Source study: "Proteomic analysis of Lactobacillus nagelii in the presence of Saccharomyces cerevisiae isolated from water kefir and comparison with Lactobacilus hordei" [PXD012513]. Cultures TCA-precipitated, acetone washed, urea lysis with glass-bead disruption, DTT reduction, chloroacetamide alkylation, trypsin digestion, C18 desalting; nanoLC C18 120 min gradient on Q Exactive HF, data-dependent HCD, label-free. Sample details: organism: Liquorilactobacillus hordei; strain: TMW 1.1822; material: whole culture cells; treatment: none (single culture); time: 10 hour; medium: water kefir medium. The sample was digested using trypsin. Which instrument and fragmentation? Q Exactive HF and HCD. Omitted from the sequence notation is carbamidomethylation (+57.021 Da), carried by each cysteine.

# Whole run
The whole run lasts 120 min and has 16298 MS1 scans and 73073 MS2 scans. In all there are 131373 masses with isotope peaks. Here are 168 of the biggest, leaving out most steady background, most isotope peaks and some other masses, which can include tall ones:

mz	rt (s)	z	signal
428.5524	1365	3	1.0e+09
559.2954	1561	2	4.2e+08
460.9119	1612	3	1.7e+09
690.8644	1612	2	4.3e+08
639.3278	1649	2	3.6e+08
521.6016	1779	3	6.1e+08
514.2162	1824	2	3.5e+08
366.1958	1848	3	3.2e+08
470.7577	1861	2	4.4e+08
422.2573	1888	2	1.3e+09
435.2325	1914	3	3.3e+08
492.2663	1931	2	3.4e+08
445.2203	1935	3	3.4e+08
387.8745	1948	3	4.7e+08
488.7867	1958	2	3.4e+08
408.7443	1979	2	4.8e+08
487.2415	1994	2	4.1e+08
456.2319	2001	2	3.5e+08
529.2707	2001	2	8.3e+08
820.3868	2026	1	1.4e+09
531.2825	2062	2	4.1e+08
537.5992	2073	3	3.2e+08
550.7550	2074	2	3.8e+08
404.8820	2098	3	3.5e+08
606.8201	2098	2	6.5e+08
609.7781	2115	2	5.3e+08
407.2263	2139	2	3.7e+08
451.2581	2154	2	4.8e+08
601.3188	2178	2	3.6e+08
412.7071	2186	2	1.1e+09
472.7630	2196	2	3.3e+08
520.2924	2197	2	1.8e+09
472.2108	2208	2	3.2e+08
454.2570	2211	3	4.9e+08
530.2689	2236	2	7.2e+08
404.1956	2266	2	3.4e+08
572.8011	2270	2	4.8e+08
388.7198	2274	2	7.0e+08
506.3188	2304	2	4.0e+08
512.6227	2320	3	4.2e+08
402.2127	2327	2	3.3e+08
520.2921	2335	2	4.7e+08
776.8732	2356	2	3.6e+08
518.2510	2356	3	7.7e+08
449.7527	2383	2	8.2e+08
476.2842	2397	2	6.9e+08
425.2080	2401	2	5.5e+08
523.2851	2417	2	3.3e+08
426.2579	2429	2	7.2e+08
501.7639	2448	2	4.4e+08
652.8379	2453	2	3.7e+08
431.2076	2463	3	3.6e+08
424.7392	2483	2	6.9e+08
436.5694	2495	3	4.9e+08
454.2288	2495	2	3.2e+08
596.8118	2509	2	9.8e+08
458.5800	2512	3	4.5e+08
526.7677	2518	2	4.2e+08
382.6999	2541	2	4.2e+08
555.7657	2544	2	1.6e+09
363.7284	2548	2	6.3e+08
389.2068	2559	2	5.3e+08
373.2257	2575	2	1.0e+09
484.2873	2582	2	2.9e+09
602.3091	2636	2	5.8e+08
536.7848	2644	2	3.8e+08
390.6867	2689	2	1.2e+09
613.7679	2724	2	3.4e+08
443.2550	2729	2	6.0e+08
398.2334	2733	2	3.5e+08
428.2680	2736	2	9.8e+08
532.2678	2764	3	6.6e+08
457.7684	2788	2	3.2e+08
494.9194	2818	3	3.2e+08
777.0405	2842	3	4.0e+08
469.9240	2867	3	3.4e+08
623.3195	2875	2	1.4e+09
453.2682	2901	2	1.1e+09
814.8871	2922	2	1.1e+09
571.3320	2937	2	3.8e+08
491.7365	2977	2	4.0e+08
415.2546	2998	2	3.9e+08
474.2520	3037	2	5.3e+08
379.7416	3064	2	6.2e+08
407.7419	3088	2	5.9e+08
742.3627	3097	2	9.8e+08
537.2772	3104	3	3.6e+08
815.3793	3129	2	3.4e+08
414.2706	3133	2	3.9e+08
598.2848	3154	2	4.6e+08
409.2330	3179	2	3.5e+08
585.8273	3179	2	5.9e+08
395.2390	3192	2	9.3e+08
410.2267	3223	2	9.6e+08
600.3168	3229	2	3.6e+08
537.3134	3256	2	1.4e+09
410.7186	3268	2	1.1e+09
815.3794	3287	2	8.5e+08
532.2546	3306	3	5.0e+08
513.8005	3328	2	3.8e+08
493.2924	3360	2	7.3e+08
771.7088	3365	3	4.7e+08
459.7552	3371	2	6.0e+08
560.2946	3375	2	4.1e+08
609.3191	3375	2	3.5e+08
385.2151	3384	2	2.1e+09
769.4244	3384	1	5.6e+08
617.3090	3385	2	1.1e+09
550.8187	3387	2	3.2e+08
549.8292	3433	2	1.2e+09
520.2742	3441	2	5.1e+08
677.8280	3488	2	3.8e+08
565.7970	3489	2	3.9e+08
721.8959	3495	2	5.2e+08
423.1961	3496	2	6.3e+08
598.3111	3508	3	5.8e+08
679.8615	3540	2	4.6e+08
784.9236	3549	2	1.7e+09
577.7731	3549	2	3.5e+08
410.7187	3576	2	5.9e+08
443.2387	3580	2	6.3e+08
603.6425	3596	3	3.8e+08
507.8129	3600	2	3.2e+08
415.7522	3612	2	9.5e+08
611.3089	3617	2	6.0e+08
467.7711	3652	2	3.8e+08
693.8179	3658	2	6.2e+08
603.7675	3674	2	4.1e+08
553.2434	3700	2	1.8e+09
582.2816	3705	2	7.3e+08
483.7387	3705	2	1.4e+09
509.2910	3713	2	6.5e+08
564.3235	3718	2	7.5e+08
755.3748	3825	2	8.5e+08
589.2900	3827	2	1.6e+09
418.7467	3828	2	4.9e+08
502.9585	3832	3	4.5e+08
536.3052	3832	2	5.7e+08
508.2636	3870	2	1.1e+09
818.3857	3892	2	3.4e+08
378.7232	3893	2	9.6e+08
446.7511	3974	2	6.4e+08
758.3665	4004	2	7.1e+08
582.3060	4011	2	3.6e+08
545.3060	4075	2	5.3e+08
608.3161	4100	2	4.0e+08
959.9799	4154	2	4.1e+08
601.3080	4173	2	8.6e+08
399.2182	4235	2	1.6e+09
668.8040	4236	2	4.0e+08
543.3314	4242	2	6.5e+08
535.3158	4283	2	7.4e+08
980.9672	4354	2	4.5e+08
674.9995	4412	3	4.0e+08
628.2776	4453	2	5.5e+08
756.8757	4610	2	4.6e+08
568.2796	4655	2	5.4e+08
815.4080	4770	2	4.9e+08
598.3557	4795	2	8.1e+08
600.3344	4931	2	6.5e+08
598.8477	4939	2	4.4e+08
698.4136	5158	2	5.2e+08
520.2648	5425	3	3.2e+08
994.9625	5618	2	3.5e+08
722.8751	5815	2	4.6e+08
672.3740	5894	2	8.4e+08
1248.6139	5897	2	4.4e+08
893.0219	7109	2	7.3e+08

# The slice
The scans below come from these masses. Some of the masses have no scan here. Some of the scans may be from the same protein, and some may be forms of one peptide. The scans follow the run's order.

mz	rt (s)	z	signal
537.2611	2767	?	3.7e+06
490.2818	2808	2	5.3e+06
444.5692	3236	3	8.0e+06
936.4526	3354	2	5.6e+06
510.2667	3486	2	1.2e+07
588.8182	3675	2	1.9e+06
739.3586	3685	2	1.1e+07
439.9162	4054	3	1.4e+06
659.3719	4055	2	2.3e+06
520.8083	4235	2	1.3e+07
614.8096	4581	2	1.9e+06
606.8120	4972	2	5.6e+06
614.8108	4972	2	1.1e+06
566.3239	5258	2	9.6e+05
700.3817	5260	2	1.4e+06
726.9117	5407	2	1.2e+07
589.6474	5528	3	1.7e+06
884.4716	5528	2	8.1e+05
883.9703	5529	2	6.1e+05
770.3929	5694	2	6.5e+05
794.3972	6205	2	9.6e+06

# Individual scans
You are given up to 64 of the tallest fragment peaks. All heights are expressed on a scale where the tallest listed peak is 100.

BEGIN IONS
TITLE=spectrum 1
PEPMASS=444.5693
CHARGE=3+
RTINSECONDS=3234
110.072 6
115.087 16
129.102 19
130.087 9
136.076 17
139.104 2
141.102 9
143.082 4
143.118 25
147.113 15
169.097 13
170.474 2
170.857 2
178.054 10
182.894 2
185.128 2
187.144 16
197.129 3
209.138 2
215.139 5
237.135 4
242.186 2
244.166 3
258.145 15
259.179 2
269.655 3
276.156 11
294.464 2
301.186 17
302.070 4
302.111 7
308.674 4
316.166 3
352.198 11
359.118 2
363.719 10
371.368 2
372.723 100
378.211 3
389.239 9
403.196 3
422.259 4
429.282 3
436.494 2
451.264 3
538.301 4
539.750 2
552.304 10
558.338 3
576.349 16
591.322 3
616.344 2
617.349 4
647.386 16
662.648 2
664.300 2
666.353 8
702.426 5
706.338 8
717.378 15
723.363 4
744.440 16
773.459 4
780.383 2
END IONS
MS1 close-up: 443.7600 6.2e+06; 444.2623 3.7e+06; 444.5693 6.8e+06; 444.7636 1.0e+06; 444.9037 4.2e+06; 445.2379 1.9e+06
Best match: TIHVSAGNYLEK
Estimated probability: 99%
From: Pur operon repressor (BSQ49_02400, A0A3S6QS37, Liquorilactobacillus hordei)
Explained peaks:
y1	147.113
y2	276.156
y3	389.239
y4	552.304
y6	723.363
b2	215.139
b3	352.198
b4	451.264
b5	538.301
b5^2	269.655
b7	666.353
y1-18	129.102
y1-17	130.087
y2-18	258.145
y6-17	706.338
b2-18	197.129
b6-18	591.322
a2	187.144
H immonium	110.072
Y immonium	136.076

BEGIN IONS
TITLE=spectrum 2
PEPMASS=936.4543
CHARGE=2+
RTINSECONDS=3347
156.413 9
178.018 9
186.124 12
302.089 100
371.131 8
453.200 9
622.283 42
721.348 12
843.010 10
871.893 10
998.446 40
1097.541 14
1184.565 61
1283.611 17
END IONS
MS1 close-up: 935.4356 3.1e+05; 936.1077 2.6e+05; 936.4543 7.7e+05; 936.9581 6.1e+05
Best match: ITEGSTVSVNYVSGSSER
Estimated probability: 90%
From: Pur operon repressor (BSQ49_02400, A0A3S6QS37, Liquorilactobacillus hordei)
Explained peaks:
y6	622.283
y7	721.348
y9	998.446
y10	1097.541
y11	1184.565
y12	1283.611

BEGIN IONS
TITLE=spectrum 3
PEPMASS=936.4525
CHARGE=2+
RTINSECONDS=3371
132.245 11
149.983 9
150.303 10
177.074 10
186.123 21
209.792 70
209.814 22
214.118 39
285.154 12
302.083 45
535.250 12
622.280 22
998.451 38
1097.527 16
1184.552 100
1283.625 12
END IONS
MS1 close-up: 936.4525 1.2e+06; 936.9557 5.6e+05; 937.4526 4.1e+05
Same precursor as scan 2 and at about the same time. Recurring here: scan 2's y6, y9, y10, y11 and y12.
Best match: ITEGSTVSVNYVSGSSER
Estimated probability: 90%
From: Pur operon repressor (BSQ49_02400, A0A3S6QS37, Liquorilactobacillus hordei)
Explained peaks:
y5	535.250
y6	622.280
y9	998.451
y10	1097.527
y11	1184.552
y12	1283.625
int VN-28	186.123
int VN	214.118

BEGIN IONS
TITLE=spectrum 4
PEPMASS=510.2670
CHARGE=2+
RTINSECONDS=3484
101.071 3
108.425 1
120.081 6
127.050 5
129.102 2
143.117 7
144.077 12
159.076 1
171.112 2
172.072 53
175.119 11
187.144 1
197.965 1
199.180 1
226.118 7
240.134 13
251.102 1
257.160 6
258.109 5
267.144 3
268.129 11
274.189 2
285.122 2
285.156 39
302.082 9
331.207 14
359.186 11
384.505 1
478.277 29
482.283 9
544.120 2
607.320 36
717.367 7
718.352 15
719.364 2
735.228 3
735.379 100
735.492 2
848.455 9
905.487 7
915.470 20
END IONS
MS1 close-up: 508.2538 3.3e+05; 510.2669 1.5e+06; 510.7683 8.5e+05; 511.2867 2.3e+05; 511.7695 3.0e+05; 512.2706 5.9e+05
Best match: NGIQEFGVR
Estimated probability: 99%
From: Multidrug transporter (BSQ49_04080, A0A3Q8CBT4, Liquorilactobacillus hordei)
Explained peaks:
y1	175.119
y2	274.189
y3	331.207
y4	478.277
y5	607.320
y6	735.379
y7	848.455
y8	905.487
b2	172.072
b3	285.156
y6-18	717.367
y6-17	718.352
y6-18^2	359.186
b3-18	267.144
b3-17	268.129
a2	144.077
a3	257.160
int GI-28	143.117
int GI	171.112
int QE	258.109
Q immonium	101.071
F immonium	120.081

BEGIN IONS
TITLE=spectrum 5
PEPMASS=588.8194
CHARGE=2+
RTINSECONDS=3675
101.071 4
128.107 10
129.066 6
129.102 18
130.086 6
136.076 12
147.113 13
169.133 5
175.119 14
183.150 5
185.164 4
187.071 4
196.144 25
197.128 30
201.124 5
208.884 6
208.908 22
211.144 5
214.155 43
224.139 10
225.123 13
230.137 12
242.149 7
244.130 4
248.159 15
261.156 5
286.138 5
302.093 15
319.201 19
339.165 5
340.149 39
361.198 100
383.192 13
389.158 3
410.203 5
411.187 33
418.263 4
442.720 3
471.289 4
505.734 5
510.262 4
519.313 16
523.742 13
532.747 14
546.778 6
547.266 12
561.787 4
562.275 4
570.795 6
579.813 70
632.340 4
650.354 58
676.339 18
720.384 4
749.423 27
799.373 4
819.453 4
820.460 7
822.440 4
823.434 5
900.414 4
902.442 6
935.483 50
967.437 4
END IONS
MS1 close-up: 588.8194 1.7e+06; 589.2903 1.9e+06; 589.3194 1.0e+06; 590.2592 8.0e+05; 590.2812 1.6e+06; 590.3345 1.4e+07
Best match: QIDAVMTVATK
Estimated probability: 99%
From: Pur operon repressor (BSQ49_02400, A0A3S6QS37, Liquorilactobacillus hordei)
Explained peaks:
y1	147.113
y2	248.159
y3	319.201
y4	418.263
y5	519.313
y6	650.354
y7	749.423
y8	820.460
y9	935.483
b2	242.149
y1-18	129.102
y1-17	130.086
y6-18	632.340
b2-18	224.139
b2-17	225.123
b3-18	339.165
b3-17	340.149
b4-18	410.203
b4-17	411.187
b5-17	510.262
a1	101.071
a2	214.155
precursor-18^2	579.813
int DA	187.071
int TV	201.124
int DAV	286.138

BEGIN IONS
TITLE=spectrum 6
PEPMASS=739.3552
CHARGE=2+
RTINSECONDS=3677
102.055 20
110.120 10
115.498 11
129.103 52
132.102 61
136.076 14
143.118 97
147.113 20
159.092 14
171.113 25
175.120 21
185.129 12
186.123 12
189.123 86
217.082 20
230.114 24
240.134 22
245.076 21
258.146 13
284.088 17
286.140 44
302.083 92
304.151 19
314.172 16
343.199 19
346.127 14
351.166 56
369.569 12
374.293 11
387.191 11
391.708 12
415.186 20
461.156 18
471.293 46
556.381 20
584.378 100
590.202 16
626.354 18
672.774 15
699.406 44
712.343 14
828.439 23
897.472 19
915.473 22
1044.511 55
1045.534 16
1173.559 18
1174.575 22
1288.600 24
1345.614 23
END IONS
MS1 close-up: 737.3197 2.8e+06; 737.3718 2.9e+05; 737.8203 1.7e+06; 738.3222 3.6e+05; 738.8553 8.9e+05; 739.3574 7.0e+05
Best match: KTQIIDESEEDGI as its M+1 isotope
Estimated probability: 99%
From: Multidrug transporter (BSQ49_04080, A0A3Q8CBT4, Liquorilactobacillus hordei)
Explained peaks:
y1	132.102
y2	189.123
y3	304.151
b4	471.293
b5	584.378
b6	699.406
b7	828.439
b8	915.473
b9	1044.511
b10	1173.559
b11	1288.600
b12	1345.614
y2-18	171.113
y3-18	286.140
y4-18	415.186
b8-18	897.472
a5	556.381
int ES	217.082
int TQ	230.114
int DE	245.076
int TQI	343.199
int ESE	346.127
E immonium	102.055

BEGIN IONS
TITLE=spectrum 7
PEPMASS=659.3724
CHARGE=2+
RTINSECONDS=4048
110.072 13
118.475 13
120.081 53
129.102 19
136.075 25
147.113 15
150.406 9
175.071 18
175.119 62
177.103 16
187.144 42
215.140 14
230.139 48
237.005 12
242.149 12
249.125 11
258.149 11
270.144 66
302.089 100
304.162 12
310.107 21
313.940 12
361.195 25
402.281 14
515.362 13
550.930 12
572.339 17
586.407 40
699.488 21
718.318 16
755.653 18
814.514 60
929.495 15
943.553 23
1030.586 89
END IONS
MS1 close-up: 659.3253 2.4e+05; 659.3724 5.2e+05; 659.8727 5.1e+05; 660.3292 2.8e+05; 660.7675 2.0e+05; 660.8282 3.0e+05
Best match: SSISEDLAIVKR
Estimated probability: 99%
From: Pur operon repressor (BSQ49_02400, A0A3S6QS37, Liquorilactobacillus hordei)
Explained peaks:
y1	175.119
y3	402.281
y4	515.362
y5	586.407
y6	699.488
y7	814.514
y8	943.553
y9	1030.586
y10^2	572.339
b2	175.071
b3-18	270.144

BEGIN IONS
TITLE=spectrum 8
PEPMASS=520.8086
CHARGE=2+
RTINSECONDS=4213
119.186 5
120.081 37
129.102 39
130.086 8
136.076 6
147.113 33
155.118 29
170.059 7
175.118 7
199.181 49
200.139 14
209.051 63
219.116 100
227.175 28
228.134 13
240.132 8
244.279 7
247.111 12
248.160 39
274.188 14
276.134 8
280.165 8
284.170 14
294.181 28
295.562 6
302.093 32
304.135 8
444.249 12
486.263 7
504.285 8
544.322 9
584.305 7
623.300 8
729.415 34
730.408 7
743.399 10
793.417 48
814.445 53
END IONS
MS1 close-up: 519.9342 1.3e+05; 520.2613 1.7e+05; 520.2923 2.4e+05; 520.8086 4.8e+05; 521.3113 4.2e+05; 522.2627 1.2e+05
Best match: LLAGSIPDVR
Estimated probability: 98%
From: Multidrug transporter (BSQ49_04080, A0A3Q8CBT4, Liquorilactobacillus hordei)
Explained peaks:
y1	175.118
y2	274.188
y4	486.263
y7	743.399
y8	814.445
b2	227.175
a2	199.181

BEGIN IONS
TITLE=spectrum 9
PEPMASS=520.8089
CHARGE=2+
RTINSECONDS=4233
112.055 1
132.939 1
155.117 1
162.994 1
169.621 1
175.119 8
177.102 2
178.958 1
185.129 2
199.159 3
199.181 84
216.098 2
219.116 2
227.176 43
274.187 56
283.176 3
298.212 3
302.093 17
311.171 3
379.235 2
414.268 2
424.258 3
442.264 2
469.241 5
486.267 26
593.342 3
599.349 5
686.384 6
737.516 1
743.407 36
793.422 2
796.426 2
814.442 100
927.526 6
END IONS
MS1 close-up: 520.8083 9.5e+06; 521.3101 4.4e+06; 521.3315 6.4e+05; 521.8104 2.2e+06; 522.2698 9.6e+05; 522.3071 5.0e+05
Same precursor as scan 8 and at about the same time. The peaks in common include that scan's b2, y1, y2, y4, y7 and y8.
Best match: LLAGSIPDVR
Estimated probability: 99%
From: Multidrug transporter (BSQ49_04080, A0A3Q8CBT4, Liquorilactobacillus hordei)
Explained peaks:
y1	175.119
y2	274.187
y4	486.267
y5	599.349
y6	686.384
y7	743.407
y8	814.442
y9	927.526
b2	227.176
b3	298.212
b5	442.264
y4-17	469.241
y8-18	796.426
b5-18	424.258
a2	199.181
a5	414.268
int LA	185.129
int AGS	216.098

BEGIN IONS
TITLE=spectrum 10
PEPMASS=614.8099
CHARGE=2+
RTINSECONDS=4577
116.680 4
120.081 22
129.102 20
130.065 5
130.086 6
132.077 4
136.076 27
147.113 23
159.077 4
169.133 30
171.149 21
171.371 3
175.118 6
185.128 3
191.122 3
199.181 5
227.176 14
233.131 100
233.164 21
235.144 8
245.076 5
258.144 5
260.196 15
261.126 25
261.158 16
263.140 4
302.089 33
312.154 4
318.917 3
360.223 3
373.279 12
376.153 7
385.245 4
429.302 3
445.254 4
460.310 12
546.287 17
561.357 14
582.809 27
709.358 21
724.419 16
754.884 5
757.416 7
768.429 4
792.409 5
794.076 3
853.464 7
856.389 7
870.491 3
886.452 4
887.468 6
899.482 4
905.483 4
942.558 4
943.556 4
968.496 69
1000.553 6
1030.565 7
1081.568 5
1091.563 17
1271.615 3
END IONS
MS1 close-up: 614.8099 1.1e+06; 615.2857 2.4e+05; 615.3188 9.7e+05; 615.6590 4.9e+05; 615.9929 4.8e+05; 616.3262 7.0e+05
Best match: M[+15.9949]IDEYTSLLK
Estimated probability: 99%
From: Pur operon repressor (BSQ49_02400, A0A3S6QS37, Liquorilactobacillus hordei)
Explained peaks:
y1	147.113
y2	260.196
y3	373.279
y4	460.310
y5	561.357
y6	724.419
y7	853.464
y8	968.496
y9	1081.568
b2	261.126
b3	376.153
y1-18	129.102
y1-17	130.086
b3-64	312.154
a2	233.131
precursor-64^2	582.809
int LL-28	199.181
int LL	227.176
int DE	245.076
Y immonium	136.076

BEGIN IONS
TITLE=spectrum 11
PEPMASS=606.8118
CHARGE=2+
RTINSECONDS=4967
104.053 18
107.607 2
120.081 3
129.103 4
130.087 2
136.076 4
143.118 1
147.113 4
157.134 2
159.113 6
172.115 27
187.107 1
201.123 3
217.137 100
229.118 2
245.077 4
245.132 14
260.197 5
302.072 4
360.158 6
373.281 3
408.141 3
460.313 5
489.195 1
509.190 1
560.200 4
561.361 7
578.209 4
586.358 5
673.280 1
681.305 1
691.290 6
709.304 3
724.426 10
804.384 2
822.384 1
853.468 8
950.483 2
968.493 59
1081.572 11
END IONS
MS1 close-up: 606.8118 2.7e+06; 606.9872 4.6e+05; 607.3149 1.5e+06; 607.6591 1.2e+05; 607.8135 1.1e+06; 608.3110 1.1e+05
Relative to scan 10, the neutral mass is about 16.00 Da lighter. Shared peaks include scan 10's y2, y3, y4, y5, y6, y7, y8 and y9. Shifted by that mass: scan 10's b2 to 245.132, b3 to 360.158.
Best match: MIDEYTSLLK
Estimated probability: 99%
From: Pur operon repressor (BSQ49_02400, A0A3S6QS37, Liquorilactobacillus hordei)
Explained peaks:
y1	147.113
y2	260.197
y3	373.281
y4	460.313
y5	561.361
y6	724.426
y7	853.468
y8	968.493
y9	1081.572
b2	245.132
b3	360.158
y1-18	129.103
y1-17	130.087
y8-18	950.483
a2	217.137
int SL	201.123
int ID	229.118
int DE	245.077
int DEY	408.141
int DEYT	509.190
M immonium	104.053
Y immonium	136.076

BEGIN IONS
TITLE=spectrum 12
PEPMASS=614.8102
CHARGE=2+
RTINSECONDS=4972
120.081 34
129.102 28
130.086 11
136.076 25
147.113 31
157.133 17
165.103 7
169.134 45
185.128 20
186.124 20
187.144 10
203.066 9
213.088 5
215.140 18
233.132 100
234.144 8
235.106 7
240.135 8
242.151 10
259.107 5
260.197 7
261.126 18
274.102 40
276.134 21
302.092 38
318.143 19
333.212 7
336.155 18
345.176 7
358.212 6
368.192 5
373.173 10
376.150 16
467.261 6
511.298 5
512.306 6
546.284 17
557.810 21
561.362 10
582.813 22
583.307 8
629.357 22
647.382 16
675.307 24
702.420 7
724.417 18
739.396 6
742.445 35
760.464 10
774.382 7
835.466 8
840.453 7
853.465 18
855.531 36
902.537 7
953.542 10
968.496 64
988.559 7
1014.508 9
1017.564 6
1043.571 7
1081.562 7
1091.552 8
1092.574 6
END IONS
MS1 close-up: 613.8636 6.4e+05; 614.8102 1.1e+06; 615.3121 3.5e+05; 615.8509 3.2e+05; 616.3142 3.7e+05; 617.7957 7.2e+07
Same precursor as scan 10, but 7 min later. The peaks in common include scan 10's b3, y1, y2, y5, y6, y7, y8 and y9.
Best match: M[+15.9949]IDEYTSLLK
Estimated probability: 99%
From: Pur operon repressor (BSQ49_02400, A0A3S6QS37, Liquorilactobacillus hordei)
Explained peaks:
y1	147.113
y2	260.197
y5	561.362
y6	724.417
y7	853.465
y8	968.496
y9	1081.562
b2	261.126
b3	376.150
y1-18	129.102
y1-17	130.086
y7-18	835.466
a2	233.132
precursor-64^2	582.813
Y immonium	136.076

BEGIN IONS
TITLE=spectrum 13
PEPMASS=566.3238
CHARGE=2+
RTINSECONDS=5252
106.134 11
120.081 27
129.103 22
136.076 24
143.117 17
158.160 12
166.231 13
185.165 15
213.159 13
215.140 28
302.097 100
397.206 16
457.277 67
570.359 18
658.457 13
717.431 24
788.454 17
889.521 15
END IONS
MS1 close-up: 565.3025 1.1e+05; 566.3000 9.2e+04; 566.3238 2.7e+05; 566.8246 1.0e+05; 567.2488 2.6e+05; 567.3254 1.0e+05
Best match: ELTAFLPNVK
Estimated probability: 99%
From: Phosphosugar isomerase (BSQ49_09770, A0A3Q8CA75, Liquorilactobacillus hordei)
Explained peaks:
y4	457.277
y5	570.359
y6	717.431
y7	788.454
y8	889.521
y1-18	129.103
b4-18	397.206
a2	215.140
F immonium	120.081

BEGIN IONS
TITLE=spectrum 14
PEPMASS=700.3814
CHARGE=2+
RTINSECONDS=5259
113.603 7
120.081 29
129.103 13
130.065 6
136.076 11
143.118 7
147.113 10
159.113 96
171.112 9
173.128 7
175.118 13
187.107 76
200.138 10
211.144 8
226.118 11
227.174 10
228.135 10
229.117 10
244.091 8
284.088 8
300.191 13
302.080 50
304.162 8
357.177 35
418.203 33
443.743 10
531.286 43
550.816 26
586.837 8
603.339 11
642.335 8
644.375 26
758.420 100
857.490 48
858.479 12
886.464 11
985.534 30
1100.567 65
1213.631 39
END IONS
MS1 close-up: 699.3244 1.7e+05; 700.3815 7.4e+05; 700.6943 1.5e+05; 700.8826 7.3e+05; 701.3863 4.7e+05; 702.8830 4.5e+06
Best match: SVLDQVNLLNER
Estimated probability: 99%
From: LysR family transcriptional regulator (BSQ49_02025, A0A3Q8C8Q3, Liquorilactobacillus hordei)
Explained peaks:
y1	175.118
y2	304.162
y3	418.203
y4	531.286
y5	644.375
y6	758.420
y7	857.490
y8	985.534
y9	1100.567
y10	1213.631
b2	187.107
b3	300.191
b6	642.335
a2	159.113
int QV-28	200.138
int LL	227.174
int QV	228.135
int LD	229.117
int DQ	244.091
int LDQ	357.177

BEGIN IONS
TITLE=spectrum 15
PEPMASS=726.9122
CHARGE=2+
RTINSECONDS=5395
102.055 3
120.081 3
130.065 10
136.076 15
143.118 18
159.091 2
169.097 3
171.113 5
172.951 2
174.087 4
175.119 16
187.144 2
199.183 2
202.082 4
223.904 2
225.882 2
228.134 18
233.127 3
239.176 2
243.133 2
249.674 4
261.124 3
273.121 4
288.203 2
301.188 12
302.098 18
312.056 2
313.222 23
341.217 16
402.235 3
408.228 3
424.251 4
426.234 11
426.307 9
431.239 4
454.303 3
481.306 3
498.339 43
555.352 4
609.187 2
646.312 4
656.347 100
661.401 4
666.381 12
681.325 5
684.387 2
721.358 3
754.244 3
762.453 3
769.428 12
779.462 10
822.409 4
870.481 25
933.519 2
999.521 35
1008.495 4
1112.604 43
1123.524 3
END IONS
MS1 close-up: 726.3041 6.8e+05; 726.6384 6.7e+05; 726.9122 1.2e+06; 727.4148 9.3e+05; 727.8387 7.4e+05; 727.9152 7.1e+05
Best match: GIGILETIPGAAGGAR
Estimated probability: 99%
From: Pur operon repressor (BSQ49_02400, A0A3S6QS37, Liquorilactobacillus hordei)
Explained peaks:
y1	175.119
y5	431.239
y8	656.347
y9	769.428
y10	870.481
y11	999.521
y12	1112.604
b2	171.113
b3	228.134
b4	341.217
b5	454.303
b7	684.387
b7-18	666.381
b8-18	779.462
a2	143.118
a4	313.222
a5	426.307
int LE	243.133
E immonium	102.055

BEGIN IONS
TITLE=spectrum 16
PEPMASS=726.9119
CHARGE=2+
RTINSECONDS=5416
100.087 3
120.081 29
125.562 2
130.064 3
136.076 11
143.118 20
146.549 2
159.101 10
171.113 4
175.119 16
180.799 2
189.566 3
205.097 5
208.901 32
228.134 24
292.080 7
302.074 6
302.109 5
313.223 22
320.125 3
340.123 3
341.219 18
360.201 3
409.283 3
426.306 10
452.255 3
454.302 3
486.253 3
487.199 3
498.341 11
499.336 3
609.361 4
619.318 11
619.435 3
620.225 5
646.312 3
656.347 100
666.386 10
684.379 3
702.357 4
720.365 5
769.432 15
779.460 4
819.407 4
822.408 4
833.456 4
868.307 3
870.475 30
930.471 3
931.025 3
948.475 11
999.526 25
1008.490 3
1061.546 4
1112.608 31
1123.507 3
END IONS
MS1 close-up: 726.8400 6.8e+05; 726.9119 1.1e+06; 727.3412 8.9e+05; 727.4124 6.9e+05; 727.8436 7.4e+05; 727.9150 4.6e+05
Same precursor as scan 15 and at about the same time. Recurring here: scan 15's b4, b5, y1, y8, y9, y10, y11 and y12.
Best match: GIGILETIPGAAGGAR
Estimated probability: 99%
From: Pur operon repressor (BSQ49_02400, A0A3S6QS37, Liquorilactobacillus hordei)
Explained peaks:
y1	175.119
y4	360.201
y8	656.347
y9	769.432
y10	870.475
y11	999.526
y12	1112.608
b2	171.113
b3	228.134
b4	341.219
b5	454.302
b7-18	666.386
b8-18	779.460
a2	143.118
a4	313.223
a5	426.306

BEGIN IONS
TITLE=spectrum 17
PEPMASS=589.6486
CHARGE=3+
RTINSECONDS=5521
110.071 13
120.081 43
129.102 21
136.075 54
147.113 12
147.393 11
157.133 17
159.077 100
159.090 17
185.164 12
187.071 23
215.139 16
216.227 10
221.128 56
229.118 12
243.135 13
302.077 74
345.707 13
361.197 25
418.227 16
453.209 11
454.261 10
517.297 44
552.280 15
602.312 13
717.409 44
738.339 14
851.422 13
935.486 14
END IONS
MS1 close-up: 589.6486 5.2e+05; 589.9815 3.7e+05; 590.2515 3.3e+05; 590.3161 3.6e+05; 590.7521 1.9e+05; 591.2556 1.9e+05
Best match: DATDVHVIAQSLVEAAK
Estimated probability: 90%
From: Multidrug transporter (BSQ49_04080, A0A3Q8CBT4, Liquorilactobacillus hordei)
Explained peaks:
y1	147.113
y4	418.227
y5	517.297
y7	717.409
b2	187.071
b7	738.339
b8	851.422
y1-18	129.102
a2	159.077
int TDVH	453.209
H immonium	110.071

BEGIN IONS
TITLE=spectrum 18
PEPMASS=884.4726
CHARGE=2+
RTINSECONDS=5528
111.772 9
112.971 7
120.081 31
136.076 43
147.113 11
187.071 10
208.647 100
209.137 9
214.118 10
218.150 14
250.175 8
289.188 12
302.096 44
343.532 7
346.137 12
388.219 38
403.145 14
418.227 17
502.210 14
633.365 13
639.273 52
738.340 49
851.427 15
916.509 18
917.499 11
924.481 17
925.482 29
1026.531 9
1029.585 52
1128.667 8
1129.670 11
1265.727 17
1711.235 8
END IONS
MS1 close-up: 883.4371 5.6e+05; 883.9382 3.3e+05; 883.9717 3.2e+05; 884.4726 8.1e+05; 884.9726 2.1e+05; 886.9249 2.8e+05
Best match: DATDVHVIAQSLVEAAK as its M+1 isotope
Estimated probability: 99%
From: Multidrug transporter (BSQ49_04080, A0A3Q8CBT4, Liquorilactobacillus hordei)
Explained peaks:
y1	147.113
y2	218.150
y3	289.188
y4	418.227
y9	916.509
y10	1029.585
y11	1128.667
y12	1265.727
y12^2	633.365
b2	187.071
b4	403.145
b5	502.210
b6	639.273
b7	738.340
b8	851.427
y11 isotope	1129.670

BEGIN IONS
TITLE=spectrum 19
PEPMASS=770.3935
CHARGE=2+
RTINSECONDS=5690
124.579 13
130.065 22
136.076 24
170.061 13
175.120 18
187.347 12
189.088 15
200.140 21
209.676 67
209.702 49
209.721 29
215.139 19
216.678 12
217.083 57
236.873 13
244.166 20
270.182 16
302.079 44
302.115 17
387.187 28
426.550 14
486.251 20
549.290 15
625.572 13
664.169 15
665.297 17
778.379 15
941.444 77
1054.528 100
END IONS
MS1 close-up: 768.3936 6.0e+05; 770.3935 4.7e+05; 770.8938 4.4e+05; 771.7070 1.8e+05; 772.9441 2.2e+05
Best match: SELGVIYLNDFNR
Estimated probability: 99%
From: LysR family transcriptional regulator (BSQ49_02025, A0A3Q8C8Q3, Liquorilactobacillus hordei)
Explained peaks:
y1	175.120
y5	665.297
y6	778.379
y7	941.444
y8	1054.528
b2	217.083
b4	387.187
b5	486.251
a2	189.088
int LGV	270.182
Y immonium	136.076

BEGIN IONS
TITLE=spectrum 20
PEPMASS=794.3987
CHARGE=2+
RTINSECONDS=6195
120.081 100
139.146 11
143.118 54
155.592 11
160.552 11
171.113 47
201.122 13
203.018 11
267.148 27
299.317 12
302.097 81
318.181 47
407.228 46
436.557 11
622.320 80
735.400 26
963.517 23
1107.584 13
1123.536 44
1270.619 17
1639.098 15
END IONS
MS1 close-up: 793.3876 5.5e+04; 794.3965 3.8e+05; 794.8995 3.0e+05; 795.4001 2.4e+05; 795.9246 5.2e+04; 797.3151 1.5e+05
Best match: AVFFCDLIGGTPYK
Estimated probability: 99%
From: Multidrug transporter (BSQ49_04080, A0A3Q8CBT4, Liquorilactobacillus hordei)
Explained peaks:
y3	407.228
y6	622.320
y7	735.400
y9	963.517
y10	1123.536
y11	1270.619
b2	171.113
b3	318.181
a2	143.118
F immonium	120.081

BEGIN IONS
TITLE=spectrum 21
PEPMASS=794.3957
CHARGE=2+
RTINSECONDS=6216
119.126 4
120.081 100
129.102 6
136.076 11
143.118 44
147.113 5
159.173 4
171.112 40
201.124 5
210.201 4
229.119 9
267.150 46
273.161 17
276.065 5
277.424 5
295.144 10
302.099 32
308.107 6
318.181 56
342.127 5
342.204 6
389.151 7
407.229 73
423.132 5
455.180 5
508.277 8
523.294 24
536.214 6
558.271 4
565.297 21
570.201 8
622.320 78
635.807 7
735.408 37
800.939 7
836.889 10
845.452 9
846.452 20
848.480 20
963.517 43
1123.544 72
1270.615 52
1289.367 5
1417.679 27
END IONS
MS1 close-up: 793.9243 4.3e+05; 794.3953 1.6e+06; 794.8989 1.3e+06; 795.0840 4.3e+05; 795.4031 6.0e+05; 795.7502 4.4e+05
Same precursor as scan 20 and at about the same time. Recurring here: that scan's b2, b3, y3, y6, y7, y9, y10 and y11.
Best match: AVFFCDLIGGTPYK
Estimated probability: 99%
From: Multidrug transporter (BSQ49_04080, A0A3Q8CBT4, Liquorilactobacillus hordei)
Explained peaks:
y1	147.113
y3	407.229
y4	508.277
y5	565.297
y6	622.320
y7	735.408
y8	848.480
y9	963.517
y10	1123.544
y11	1270.615
y11^2	635.807
y12	1417.679
b2	171.112
b3	318.181
y1-18	129.102
a2	143.118
int DL-28	201.124
int DL	229.119
int FF-28	267.150
int CD	276.065
int FF	295.144
int FC	308.107
int DLI	342.204
int CDL	389.151
int FCD	423.132
int FCDL	536.214
int FFCD	570.201
F immonium	120.081
Y immonium	136.076

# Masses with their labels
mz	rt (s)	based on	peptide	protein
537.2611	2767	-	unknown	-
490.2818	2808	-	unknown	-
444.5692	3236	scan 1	TIHVSAGNYLEK	Pur operon repressor (A0A3S6QS37)
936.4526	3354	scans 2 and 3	ITEGSTVSVNYVSGSSER	Pur operon repressor (A0A3S6QS37)
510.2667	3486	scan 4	NGIQEFGVR	Multidrug transporter (A0A3Q8CBT4)
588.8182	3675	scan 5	QIDAVMTVATK	Pur operon repressor (A0A3S6QS37)
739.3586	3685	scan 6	KTQIIDESEEDGI as its M+1 isotope	Multidrug transporter (A0A3Q8CBT4)
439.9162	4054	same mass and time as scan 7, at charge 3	SSISEDLAIVKR	Pur operon repressor (A0A3S6QS37)
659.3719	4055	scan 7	SSISEDLAIVKR	Pur operon repressor (A0A3S6QS37)
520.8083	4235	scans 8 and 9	LLAGSIPDVR	Multidrug transporter (A0A3Q8CBT4)
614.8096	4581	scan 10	M[+15.9949]IDEYTSLLK	Pur operon repressor (A0A3S6QS37)
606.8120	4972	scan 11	MIDEYTSLLK	Pur operon repressor (A0A3S6QS37)
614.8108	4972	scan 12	M[+15.9949]IDEYTSLLK	Pur operon repressor (A0A3S6QS37)
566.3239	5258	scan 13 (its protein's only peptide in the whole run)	ELTAFLPNVK	Phosphosugar isomerase (A0A3Q8CA75) (rests on one peptide)
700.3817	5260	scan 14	SVLDQVNLLNER	LysR family transcriptional regulator (A0A3Q8C8Q3)
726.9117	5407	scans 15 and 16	GIGILETIPGAAGGAR	Pur operon repressor (A0A3S6QS37)
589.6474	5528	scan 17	DATDVHVIAQSLVEAAK	Multidrug transporter (A0A3Q8CBT4)
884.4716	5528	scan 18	DATDVHVIAQSLVEAAK as its M+1 isotope	Multidrug transporter (A0A3Q8CBT4)
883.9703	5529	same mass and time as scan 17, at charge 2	DATDVHVIAQSLVEAAK	Multidrug transporter (A0A3Q8CBT4)
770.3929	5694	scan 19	SELGVIYLNDFNR	LysR family transcriptional regulator (A0A3Q8C8Q3)
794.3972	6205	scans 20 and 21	AVFFCDLIGGTPYK	Multidrug transporter (A0A3Q8CBT4)

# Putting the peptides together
- Scans 1, 2, 3, 5, 7, 10, 11, 12, 15 and 16: 6 peptides of Pur operon repressor (BSQ49_02400, A0A3S6QS37, Liquorilactobacillus hordei). These scans cover residues 38-49, 55-70, 130-140, 165-182, 242-251 and 261-272 of its 277 residues.
- Scans 4, 6, 8, 9, 17, 18, 20 and 21: 5 peptides of Multidrug transporter (BSQ49_04080, A0A3Q8CBT4, Liquorilactobacillus hordei). These scans cover residues 21-30, 57-70 and 103-141 of its 141 residues.
- Scans 14 and 19: 2 peptides of LysR family transcriptional regulator (BSQ49_02025, A0A3Q8C8Q3, Liquorilactobacillus hordei). These scans cover residues 70-81 and 139-151 of its 308 residues.